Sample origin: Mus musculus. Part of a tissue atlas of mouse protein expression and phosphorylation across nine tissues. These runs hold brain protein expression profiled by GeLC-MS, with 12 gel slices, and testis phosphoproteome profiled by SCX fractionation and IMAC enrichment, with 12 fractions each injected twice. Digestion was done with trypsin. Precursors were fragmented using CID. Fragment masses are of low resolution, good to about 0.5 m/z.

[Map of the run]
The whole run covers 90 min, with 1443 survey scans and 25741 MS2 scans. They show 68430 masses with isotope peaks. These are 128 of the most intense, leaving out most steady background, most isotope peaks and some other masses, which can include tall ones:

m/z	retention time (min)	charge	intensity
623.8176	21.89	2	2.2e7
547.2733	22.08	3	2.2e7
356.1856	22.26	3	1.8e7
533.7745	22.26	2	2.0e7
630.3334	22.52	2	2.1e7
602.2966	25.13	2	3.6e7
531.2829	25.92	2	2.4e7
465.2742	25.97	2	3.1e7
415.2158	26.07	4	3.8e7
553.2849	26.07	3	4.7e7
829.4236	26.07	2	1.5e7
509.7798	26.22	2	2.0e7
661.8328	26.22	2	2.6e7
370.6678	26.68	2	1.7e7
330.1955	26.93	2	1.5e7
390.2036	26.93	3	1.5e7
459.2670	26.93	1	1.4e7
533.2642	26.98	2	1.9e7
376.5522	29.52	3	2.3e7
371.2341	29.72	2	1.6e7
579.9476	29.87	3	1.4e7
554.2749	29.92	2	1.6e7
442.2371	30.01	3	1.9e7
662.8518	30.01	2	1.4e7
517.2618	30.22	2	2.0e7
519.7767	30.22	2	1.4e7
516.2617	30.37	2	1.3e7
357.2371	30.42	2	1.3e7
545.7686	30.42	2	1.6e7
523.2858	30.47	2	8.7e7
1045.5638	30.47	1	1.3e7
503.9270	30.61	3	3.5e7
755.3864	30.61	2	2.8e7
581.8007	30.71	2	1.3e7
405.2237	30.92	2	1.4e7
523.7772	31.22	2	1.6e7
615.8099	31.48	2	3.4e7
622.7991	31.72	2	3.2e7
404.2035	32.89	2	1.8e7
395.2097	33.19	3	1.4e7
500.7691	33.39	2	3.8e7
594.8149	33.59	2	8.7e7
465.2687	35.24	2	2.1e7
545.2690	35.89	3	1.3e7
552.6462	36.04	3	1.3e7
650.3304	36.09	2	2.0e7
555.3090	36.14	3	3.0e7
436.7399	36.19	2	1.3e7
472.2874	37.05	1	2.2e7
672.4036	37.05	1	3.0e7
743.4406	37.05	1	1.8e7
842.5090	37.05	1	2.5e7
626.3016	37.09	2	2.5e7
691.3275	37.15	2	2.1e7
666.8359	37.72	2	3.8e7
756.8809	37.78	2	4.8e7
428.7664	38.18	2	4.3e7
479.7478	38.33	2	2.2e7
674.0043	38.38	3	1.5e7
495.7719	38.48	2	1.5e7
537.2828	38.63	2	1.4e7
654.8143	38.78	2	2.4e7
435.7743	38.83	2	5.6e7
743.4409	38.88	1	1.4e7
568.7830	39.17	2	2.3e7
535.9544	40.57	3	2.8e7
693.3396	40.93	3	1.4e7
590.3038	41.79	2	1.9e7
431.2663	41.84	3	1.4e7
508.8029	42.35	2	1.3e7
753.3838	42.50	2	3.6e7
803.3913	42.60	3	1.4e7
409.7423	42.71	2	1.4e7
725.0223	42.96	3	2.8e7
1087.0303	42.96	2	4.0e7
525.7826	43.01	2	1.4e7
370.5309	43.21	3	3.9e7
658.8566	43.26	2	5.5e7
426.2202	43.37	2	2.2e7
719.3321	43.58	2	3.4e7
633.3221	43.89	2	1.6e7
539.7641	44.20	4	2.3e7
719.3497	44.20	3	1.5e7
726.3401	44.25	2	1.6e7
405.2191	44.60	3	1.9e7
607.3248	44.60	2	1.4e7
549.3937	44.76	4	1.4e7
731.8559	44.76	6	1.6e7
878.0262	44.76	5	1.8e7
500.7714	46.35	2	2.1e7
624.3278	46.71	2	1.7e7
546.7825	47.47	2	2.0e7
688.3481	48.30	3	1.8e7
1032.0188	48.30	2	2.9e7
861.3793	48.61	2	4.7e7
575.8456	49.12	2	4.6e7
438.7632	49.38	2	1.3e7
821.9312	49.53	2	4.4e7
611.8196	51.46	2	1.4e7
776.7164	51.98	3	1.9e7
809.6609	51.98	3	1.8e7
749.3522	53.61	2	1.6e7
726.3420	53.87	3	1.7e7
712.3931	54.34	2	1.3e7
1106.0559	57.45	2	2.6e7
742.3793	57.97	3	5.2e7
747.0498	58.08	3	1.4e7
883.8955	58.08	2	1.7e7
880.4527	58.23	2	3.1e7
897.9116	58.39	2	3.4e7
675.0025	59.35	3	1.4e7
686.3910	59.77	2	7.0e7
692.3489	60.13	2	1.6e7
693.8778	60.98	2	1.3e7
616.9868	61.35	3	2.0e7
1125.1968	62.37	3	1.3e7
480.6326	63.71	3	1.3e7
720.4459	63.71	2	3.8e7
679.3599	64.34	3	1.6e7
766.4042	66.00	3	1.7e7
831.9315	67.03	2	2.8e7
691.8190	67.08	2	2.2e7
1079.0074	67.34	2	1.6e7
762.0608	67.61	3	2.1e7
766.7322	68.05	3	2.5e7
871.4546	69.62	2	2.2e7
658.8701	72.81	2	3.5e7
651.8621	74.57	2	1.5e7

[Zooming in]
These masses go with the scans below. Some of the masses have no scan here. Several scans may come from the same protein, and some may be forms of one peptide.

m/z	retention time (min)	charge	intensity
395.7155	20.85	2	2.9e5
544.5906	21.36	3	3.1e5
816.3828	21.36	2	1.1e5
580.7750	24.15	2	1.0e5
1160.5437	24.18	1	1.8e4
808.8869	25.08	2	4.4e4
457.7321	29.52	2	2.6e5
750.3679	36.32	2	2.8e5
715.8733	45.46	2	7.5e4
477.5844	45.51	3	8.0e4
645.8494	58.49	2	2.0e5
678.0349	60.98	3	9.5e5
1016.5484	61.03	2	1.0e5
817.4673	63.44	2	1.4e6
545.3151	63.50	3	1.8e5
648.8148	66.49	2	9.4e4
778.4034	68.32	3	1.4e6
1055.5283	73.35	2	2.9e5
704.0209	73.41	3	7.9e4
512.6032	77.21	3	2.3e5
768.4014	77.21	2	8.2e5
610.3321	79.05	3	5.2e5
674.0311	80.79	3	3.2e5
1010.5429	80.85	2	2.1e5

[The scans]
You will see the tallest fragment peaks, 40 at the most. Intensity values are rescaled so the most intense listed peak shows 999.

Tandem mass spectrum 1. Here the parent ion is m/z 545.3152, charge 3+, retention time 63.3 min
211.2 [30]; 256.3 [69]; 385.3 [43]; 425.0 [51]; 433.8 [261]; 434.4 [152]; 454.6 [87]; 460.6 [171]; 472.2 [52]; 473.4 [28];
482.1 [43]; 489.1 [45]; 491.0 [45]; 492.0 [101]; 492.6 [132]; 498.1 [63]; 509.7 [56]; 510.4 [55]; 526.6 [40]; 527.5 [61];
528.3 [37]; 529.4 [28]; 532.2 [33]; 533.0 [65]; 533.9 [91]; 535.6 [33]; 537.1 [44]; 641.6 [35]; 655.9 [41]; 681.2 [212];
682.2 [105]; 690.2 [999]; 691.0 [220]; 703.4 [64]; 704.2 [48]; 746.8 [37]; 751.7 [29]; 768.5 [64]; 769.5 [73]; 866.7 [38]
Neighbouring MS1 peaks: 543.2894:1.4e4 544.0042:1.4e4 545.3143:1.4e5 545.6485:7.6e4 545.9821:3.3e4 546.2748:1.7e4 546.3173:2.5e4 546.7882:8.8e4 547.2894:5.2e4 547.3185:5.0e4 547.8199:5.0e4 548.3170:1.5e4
Putative peptide: AALPSLTNPPSLSPIR [almost certain]
Protein: Huntingtin (Htt, P42859)
Marked peaks:
b3: 256.3
y4: 472.2
y9++: 491.0
y12++: 641.6
y13-H2O++: 681.2
y13++: 690.2
y14++: 746.8
b8: 768.5
y7: 769.5
y8: 866.7

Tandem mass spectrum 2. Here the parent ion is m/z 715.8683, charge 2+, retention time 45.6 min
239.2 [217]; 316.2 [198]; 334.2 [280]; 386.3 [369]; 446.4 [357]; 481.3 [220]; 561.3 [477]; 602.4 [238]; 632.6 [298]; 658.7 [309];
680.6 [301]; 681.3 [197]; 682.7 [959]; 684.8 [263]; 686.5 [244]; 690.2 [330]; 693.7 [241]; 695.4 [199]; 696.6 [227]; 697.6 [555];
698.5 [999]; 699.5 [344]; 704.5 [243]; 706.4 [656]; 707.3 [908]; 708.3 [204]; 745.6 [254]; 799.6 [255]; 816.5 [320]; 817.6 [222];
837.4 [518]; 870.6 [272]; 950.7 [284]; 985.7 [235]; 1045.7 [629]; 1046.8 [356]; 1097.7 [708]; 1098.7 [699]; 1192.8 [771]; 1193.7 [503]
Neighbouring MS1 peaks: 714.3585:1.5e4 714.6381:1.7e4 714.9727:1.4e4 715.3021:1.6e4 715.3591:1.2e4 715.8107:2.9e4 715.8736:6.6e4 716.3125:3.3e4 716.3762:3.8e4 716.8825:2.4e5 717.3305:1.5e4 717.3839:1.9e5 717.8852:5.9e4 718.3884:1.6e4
Putative peptide: THFTQALADASLR [almost certain]
Protein: Huntingtin (Htt, P42859)
Marked peaks:
b2: 239.2
b3: 386.3
y4: 446.4
y5: 561.3
y6: 632.6
b6: 686.5
precursor-H2O++: 707.3
y7: 745.6
b7: 799.6
y8: 816.5
b8: 870.6
b9: 985.7
y10: 1045.7
y10 iso1: 1046.8
y11: 1192.8
y11 iso1: 1193.7

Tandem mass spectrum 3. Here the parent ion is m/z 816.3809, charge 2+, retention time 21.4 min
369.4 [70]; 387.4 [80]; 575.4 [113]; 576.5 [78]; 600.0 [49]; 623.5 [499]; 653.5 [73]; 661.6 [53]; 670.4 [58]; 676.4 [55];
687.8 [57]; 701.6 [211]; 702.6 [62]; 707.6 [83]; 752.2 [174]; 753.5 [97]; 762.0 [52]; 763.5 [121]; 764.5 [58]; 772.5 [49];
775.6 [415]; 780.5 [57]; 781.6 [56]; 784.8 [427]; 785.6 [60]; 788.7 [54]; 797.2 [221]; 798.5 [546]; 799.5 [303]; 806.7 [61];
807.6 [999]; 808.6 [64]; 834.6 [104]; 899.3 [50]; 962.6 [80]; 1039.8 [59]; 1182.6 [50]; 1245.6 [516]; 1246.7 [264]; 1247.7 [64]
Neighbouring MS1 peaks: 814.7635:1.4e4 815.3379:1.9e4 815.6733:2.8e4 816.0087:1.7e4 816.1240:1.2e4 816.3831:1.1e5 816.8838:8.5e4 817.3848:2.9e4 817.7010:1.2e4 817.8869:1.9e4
Putative peptide: EKEPGEQASTPM[+15.9949]SPK [almost certain]
Protein: Huntingtin (Htt, P42859)
Marked peaks:
b3-H2O: 369.4
b3: 387.4
y5: 575.4
y12++: 623.5
b6-NH3: 653.5
b6: 670.4
y6: 676.4
y14++: 752.2
y7: 763.5
y7 iso1: 764.5
b7-H2O: 780.5
b7: 798.5
b7 iso1: 799.5
precursor-H2O++: 807.6
y8: 834.6
y9: 962.6
b10-H2O: 1039.8
y12: 1245.6
y12 iso1: 1246.7

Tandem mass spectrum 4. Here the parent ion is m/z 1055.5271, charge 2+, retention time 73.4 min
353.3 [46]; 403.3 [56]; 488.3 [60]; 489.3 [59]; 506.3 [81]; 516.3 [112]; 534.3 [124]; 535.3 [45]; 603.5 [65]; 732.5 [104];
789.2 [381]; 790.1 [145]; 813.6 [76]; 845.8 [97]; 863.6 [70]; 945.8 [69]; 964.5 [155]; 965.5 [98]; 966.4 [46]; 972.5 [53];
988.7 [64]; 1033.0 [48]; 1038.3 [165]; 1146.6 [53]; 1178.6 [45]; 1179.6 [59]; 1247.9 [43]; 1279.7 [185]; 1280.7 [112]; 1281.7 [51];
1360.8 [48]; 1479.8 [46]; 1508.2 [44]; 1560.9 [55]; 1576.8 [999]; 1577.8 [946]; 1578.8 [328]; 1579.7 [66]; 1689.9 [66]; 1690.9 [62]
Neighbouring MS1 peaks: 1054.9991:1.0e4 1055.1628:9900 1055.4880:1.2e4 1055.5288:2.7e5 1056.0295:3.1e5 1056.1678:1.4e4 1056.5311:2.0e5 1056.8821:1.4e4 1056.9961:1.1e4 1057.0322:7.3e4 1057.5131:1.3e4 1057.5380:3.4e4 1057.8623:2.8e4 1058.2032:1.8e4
Putative peptide: GYSLLPSITDVTMENNLSR [almost certain]
Protein: Huntingtin (Htt, P42859)
Marked peaks:
b4-H2O: 403.3
a5: 506.3
b5-H2O: 516.3
b5: 534.3
b5 iso1: 535.3
y6: 732.5
y14++: 789.2
b8-H2O: 813.6
y15++: 845.8
y7: 863.6
y17++: 945.8
y8: 964.5
y8 iso1: 965.5
b11: 1146.6
y10: 1178.6
b12: 1247.9
y11: 1279.7
y11 iso1: 1280.7
b13-H2O: 1360.8
y14: 1576.8
y14 iso1: 1577.8
y15: 1689.9
y15 iso1: 1690.9

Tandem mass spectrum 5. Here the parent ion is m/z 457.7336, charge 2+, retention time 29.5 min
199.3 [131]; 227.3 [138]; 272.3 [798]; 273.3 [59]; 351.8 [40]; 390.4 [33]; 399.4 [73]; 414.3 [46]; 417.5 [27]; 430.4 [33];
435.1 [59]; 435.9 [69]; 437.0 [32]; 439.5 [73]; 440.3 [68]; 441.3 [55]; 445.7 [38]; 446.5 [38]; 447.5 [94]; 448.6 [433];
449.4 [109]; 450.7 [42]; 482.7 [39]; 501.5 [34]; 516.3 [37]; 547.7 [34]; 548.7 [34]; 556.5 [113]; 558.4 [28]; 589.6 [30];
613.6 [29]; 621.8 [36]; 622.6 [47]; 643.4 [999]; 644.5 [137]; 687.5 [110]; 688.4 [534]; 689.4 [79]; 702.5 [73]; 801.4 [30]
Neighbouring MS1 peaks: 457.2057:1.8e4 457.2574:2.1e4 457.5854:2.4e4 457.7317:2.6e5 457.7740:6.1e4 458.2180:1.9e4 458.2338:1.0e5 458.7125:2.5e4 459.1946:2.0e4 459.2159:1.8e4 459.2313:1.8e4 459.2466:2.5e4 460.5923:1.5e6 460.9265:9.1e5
Putative peptide: LLGDEDPR [highly likely]
Protein: Huntingtin (Htt, P42859)
Marked peaks:
a2: 199.3
b2: 227.3
y2: 272.3
b4: 399.4
precursor-H2O++: 448.6
y4: 516.3
b6: 643.4
b6 iso1: 644.5
y6: 688.4
y6 iso1: 689.4
y7: 801.4

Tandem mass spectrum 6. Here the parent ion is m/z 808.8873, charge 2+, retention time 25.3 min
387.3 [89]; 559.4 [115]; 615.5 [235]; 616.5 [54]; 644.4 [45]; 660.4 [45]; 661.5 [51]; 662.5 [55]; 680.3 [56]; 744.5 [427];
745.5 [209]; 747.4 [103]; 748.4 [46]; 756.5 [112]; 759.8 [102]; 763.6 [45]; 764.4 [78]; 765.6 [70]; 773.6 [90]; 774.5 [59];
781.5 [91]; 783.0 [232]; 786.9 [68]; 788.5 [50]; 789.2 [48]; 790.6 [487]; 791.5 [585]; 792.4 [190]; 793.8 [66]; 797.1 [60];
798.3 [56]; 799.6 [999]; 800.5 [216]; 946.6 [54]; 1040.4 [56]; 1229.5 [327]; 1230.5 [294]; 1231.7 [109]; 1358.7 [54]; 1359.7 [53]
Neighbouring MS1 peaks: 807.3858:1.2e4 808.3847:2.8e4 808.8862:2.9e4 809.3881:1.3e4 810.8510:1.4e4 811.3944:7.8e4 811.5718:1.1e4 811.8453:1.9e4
Putative peptide: EKEPGEQASTPMSPK selected as M+1 [almost certain]
Protein: Huntingtin (Htt, P42859)
Marked peaks:
b3: 387.3
y5: 559.4
y12++: 615.5
y6: 660.4
y7: 747.4
y7 iso1: 748.4
b7-NH3: 781.5
precursor-H2O++: 799.6
y9: 946.6
b10-NH3: 1040.4
y12: 1229.5
y12 iso1: 1230.5
y13: 1358.7
y13 iso1: 1359.7

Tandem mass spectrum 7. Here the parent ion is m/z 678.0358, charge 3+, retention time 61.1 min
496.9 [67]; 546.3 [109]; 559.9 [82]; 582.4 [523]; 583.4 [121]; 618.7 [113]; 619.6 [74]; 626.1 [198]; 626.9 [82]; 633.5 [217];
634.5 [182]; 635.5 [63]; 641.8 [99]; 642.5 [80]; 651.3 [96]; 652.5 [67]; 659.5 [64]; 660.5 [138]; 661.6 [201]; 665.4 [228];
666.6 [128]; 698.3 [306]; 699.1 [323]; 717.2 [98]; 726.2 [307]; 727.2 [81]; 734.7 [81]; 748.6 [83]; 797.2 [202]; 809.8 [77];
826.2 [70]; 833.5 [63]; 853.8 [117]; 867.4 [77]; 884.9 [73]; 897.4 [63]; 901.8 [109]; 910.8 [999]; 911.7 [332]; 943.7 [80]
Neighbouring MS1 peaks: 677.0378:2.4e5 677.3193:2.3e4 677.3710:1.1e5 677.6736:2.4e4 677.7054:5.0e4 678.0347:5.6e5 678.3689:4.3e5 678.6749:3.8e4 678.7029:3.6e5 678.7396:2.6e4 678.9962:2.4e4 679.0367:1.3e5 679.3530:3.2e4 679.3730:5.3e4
Putative peptide: VINIC[+57.0215]AHVLDDVTPGPAIK [highly likely]
Protein: Huntingtin (Htt, P42859)
Marked peaks:
y6: 582.4
y6 iso1: 583.4
b11++: 626.1
y7-H2O: 665.4
y14++ or b13-H2O++: 717.2
b13++: 726.2
y15++: 797.2
y16++: 853.8
y9: 897.4
y17++: 910.8
b18++: 943.7

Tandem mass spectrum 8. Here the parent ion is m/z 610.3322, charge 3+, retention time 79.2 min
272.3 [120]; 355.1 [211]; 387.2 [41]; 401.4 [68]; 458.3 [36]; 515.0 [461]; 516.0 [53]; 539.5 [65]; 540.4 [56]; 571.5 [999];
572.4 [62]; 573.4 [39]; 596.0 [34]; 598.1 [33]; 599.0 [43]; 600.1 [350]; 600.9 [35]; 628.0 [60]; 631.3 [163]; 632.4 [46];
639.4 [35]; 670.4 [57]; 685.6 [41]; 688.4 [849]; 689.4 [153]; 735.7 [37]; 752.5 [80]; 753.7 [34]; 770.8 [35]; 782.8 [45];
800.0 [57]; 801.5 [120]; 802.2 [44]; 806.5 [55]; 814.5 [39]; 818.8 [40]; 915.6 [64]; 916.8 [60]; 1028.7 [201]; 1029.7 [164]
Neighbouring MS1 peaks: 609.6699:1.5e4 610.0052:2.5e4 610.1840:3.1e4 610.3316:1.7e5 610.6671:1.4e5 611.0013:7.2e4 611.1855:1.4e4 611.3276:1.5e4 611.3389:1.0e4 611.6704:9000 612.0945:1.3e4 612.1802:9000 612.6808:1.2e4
Against scan 5, this peptide measures about 914.52 Da heavier. The peaks in common include scan 5's y2, y6 and y7.
Putative peptide: VLNNVVIYLLGDEDPR [almost certain]
Protein: Huntingtin (Htt, P42859)
Marked peaks:
y2: 272.3
y3: 387.2
y7++: 401.4
b9++: 515.0
y9++: 539.5
b10++: 571.5
y10++: 596.0
b11++: 600.1
y5: 631.3
y5 iso1: 632.4
b6: 639.4
y6-H2O: 670.4
y6: 688.4
y6 iso1: 689.4
b7: 752.5
b7 iso1: 753.7
y14-H2O++: 800.0
y7: 801.5
b8: 915.6
b9: 1028.7
b9 iso1: 1029.7

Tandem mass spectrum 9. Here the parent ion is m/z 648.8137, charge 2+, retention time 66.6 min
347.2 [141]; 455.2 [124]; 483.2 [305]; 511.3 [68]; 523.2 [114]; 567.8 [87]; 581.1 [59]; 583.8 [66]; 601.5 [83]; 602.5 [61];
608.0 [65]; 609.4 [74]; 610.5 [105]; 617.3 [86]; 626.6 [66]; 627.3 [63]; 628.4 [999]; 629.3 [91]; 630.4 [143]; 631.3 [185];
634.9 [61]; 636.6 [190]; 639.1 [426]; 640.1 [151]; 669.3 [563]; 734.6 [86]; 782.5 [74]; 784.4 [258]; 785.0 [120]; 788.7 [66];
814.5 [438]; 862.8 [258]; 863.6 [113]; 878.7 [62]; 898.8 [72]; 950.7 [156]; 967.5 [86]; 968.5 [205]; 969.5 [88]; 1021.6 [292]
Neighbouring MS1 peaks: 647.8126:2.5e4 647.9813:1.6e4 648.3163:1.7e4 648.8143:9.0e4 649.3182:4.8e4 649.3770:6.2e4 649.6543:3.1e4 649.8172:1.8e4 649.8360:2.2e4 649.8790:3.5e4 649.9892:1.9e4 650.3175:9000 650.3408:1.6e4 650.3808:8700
Putative peptide: [-17.0265]-QEEIWPALGDR [highly likely]
Protein: Huntingtin (Htt, P42859)
Marked peaks:
y3: 347.2
a4: 455.2
b4: 483.2
y6: 628.4
y6 iso1: 629.3
b5: 669.3
y7: 814.5

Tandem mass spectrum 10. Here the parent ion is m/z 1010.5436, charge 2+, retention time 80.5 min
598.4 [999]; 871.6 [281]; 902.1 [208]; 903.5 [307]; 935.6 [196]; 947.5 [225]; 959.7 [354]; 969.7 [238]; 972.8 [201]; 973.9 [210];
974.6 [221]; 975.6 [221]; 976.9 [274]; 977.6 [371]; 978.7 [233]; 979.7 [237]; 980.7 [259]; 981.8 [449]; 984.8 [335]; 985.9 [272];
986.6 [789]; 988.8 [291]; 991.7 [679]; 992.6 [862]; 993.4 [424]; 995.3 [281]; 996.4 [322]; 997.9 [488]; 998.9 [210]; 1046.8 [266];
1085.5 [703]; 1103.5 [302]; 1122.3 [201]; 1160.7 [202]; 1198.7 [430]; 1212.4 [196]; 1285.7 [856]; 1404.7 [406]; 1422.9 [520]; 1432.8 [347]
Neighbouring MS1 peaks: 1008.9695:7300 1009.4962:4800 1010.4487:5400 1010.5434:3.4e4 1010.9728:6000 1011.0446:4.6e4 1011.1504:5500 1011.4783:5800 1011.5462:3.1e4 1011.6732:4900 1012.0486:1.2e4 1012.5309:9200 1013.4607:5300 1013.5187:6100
Putative peptide: TLTGNTFSLVDC[+57.0215]IPLLQK [almost certain]
Protein: Huntingtin (Htt, P42859)
Marked peaks:
y5: 598.4
y7: 871.6
y16++: 903.5
b9: 935.6
y8: 986.6
y9: 1085.5
y10: 1198.7
y11: 1285.7
b13-H2O: 1404.7
y12: 1432.8

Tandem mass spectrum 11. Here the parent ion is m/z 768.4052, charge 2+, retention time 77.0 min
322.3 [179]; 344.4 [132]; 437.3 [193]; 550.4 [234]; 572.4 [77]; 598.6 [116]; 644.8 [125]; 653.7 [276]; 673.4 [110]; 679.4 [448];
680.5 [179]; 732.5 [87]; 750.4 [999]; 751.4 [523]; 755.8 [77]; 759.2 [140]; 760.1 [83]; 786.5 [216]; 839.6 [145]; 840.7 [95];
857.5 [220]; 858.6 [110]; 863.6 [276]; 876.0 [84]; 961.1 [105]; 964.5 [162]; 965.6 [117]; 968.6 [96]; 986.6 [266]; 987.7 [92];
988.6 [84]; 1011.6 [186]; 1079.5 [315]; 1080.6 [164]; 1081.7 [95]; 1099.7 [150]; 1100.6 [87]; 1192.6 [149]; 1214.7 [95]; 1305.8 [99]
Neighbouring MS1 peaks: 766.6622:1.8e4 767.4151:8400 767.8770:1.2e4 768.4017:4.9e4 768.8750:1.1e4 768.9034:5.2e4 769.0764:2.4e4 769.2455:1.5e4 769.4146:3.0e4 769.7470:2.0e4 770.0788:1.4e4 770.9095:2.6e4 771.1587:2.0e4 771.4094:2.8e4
Putative peptide: TELLDTLAEIDFR [highly likely]
Protein: Huntingtin (Htt, P42859)
Marked peaks:
y2: 322.3
b3: 344.4
y3: 437.3
y4: 550.4
b5: 572.4
y11++: 653.7
b6: 673.4
y5: 679.4
y5 iso1: 680.5
y6-H2O: 732.5
y6: 750.4
y6 iso1: 751.4
b7: 786.5
b8-H2O: 839.6
b8-H2O iso1: 840.7
b8: 857.5
b8 iso1: 858.6
y7: 863.6
y8: 964.5
y8 iso1: 965.6
b9-H2O: 968.6
b9: 986.6
b9 iso1: 987.7
y9: 1079.5
y9 iso1: 1080.6
b10: 1099.7
b10 iso1: 1100.6
y10: 1192.6
b11: 1214.7
y11: 1305.8

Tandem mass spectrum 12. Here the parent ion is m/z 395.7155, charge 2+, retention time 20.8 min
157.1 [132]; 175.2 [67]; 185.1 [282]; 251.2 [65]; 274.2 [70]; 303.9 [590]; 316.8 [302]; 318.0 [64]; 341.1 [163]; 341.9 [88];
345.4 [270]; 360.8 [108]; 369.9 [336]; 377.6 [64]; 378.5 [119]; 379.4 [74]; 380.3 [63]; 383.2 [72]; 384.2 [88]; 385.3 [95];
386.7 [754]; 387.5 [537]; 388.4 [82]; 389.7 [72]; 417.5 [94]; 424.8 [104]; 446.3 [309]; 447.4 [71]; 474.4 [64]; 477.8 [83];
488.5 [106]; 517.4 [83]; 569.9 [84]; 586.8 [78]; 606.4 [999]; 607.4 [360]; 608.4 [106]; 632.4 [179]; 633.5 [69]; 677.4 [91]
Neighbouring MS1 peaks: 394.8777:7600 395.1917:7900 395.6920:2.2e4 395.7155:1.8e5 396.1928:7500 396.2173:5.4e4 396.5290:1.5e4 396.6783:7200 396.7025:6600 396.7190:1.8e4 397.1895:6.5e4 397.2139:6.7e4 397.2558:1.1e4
Putative peptide: LAC[+57.0215]TAVR [almost certain]
Protein: Huntingtin (Htt, P42859)
Marked peaks:
a2 or y1-H2O: 157.1
y1: 175.2
b2: 185.1
y2: 274.2
y5++: 303.9
y3 or b3: 345.4
precursor-H2O++: 386.7
y4: 446.3
y4 iso1: 447.4
b5: 517.4
y5: 606.4
y5 iso1: 607.4
y6: 677.4

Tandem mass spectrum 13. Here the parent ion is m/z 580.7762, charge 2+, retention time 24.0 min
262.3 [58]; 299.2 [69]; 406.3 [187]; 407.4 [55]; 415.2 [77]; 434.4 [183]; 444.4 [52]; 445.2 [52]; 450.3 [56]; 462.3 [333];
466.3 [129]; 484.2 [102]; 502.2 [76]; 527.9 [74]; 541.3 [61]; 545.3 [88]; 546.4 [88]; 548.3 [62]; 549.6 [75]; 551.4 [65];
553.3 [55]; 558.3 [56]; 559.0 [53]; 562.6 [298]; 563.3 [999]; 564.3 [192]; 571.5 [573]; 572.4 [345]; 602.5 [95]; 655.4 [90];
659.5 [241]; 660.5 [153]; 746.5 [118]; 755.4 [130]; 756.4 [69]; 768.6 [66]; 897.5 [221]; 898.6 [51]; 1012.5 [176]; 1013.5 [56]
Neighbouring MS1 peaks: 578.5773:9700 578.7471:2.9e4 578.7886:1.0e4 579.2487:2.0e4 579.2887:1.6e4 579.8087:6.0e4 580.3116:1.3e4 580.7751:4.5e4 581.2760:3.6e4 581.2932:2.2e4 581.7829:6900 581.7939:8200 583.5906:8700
Putative peptide: [-17.0265]-QSDTSGPVTASK [highly likely]
Protein: Huntingtin (Htt, P42859)
Marked peaks:
y4: 406.3
y4 iso1: 407.4
b4: 415.2
b5-H2O: 484.2
b5: 502.2
b6-H2O: 541.3
precursor-H2O++: 571.5
y6: 602.5
y7: 659.5
y8: 746.5
b8: 755.4
b8 iso1: 756.4

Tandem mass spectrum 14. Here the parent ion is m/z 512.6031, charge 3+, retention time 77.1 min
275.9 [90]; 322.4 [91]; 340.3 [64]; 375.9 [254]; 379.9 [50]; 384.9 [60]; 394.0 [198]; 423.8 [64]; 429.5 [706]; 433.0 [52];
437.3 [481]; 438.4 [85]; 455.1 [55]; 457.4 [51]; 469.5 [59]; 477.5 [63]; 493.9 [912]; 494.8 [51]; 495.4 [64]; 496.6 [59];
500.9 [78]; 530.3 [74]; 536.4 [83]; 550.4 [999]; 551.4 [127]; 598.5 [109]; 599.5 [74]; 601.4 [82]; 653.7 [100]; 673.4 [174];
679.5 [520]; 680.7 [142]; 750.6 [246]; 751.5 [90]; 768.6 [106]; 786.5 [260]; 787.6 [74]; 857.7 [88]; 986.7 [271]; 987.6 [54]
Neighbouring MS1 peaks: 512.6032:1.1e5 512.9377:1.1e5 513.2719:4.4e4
The same neutral mass as scan 11, in a different charge state and at about the same time. The peaks in common include that scan's b8, b9, y2, y3, y4, y5, y6 and y11++.
Putative peptide: TELLDTLAEIDFR [almost certain]
Protein: Huntingtin (Htt, P42859)
Marked peaks:
y4++: 275.9
y2: 322.4
y5++: 340.3
y6++: 375.9
b7-H2O++: 384.9
b7++: 394.0
b8++: 429.5
y3: 437.3
y3 iso1: 438.4
b4: 457.4
b9++: 493.9
y4: 550.4
y4 iso1: 551.4
y11++: 653.7
b6: 673.4
y5: 679.5
y6: 750.6
y6 iso1: 751.5
b7-H2O: 768.6
b7: 786.5
b7 iso1: 787.6
b8: 857.7
b9: 986.7
b9 iso1: 987.6

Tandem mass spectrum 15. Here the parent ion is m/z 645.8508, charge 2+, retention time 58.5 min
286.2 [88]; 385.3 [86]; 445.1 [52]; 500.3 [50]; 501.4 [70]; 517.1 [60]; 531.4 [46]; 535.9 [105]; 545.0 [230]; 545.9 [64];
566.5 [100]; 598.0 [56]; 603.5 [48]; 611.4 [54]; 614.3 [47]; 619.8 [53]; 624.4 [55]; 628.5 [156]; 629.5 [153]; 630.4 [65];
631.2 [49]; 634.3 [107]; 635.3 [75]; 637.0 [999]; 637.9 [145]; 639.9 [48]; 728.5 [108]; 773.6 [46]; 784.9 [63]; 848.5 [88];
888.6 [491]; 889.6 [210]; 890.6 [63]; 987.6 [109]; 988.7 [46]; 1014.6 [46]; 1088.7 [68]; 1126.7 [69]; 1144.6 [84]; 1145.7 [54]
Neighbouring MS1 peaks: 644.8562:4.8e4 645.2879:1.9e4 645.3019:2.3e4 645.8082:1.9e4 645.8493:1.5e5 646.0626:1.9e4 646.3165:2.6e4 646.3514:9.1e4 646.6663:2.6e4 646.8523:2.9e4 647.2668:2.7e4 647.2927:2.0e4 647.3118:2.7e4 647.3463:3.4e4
Putative peptide: MATVC[+57.0215]VQQLLK [almost certain]
Protein: Huntingtin (Htt, P42859)
Marked peaks:
b3-H2O: 286.2
b4-H2O: 385.3
y4: 501.4
y9-H2O++: 535.9
y9++: 545.0
y5-H2O: 611.4
y5: 629.5
y5 iso1: 630.4
a6: 634.3
precursor-H2O++: 637.0
y6: 728.5
y7: 888.6
y7 iso1: 889.6
y8: 987.6
y8 iso1: 988.7
b9-NH3: 1014.6
y9: 1088.7
b10-H2O: 1126.7
b10: 1144.6
b10 iso1: 1145.7

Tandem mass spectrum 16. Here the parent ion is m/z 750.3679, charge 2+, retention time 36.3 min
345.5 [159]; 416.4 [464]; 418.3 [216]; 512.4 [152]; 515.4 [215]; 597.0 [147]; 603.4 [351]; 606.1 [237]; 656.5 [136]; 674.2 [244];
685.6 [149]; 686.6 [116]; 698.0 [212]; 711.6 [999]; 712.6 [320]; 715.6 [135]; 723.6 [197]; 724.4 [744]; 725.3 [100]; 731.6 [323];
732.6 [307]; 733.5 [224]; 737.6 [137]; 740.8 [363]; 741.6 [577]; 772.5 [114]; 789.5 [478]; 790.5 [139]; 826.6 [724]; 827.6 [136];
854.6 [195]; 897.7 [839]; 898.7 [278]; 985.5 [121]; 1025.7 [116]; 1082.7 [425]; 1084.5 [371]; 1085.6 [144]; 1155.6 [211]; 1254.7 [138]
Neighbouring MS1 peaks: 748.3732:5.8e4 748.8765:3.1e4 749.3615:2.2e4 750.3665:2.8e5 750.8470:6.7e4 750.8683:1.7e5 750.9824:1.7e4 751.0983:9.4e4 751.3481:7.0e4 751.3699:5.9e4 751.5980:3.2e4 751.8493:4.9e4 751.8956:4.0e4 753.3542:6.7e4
Putative peptide: C[+71.0371]DQGQADPVVAVAR [more likely than not]
Protein: Huntingtin (Htt, P42859), if the peptide is right
Marked peaks:
y3: 345.5
y4: 416.4
b3: 418.3
y5: 515.4
y12-H2O++: 597.0
b5: 603.4
y12++: 606.1
b6-H2O: 656.5
y7: 711.6
y7 iso1: 712.6
precursor-H2O++: 741.6
b7-NH3: 772.5
b7: 789.5
b7 iso1: 790.5
y8: 826.6
y8 iso1: 827.6
y9: 897.7
y9 iso1: 898.7
b9: 985.5
y10: 1025.7
y11: 1082.7
b10: 1084.5
b10 iso1: 1085.6
b11: 1155.6
b12: 1254.7

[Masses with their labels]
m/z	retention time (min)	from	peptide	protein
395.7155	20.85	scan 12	LAC[+57.0215]TAVR	Htt
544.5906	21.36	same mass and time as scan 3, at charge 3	EKEPGEQASTPM[+15.9949]SPK	Htt
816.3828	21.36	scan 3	EKEPGEQASTPM[+15.9949]SPK	Htt
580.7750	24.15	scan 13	[-17.0265]-QSDTSGPVTASK	Htt
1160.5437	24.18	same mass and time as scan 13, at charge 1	[-17.0265]-QSDTSGPVTASK	Htt
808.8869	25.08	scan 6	EKEPGEQASTPMSPK selected as M+1	Htt
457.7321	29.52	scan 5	LLGDEDPR	Htt
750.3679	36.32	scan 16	C[+71.0371]DQGQADPVVAVAR (uncertain)	Htt, if the peptide is right
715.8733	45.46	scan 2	THFTQALADASLR	Htt
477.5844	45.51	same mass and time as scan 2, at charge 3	THFTQALADASLR	Htt
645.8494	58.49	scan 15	MATVC[+57.0215]VQQLLK	Htt
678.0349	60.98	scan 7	VINIC[+57.0215]AHVLDDVTPGPAIK	Htt
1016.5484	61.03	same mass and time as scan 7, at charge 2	VINIC[+57.0215]AHVLDDVTPGPAIK	Htt
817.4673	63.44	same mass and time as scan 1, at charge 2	AALPSLTNPPSLSPIR	Htt
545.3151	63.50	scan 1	AALPSLTNPPSLSPIR	Htt
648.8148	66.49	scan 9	[-17.0265]-QEEIWPALGDR	Htt
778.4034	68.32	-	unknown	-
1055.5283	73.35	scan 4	GYSLLPSITDVTMENNLSR	Htt
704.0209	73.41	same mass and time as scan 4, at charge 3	GYSLLPSITDVTMENNLSR	Htt
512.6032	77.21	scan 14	TELLDTLAEIDFR	Htt
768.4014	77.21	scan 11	TELLDTLAEIDFR	Htt
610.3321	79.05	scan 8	VLNNVVIYLLGDEDPR	Htt
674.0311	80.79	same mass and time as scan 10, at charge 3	TLTGNTFSLVDC[+57.0215]IPLLQK	Htt
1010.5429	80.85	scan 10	TLTGNTFSLVDC[+57.0215]IPLLQK	Htt

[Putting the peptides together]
- Scans 1, 2, 3, 4, 5, 6, 7, 8, 9, 10, 11, 12, 13, 14 and 15: 13 peptides of Huntingtin (Htt, P42859). These scans cover residues 776-793, 805-811, 846-858, 887-902, 966-984, 1102-1112, 1128-1162, 1167-1181, 1192-1203, 1287-1297 and 1344-1356 of its 3119 residues. Scan 16 may belong here too.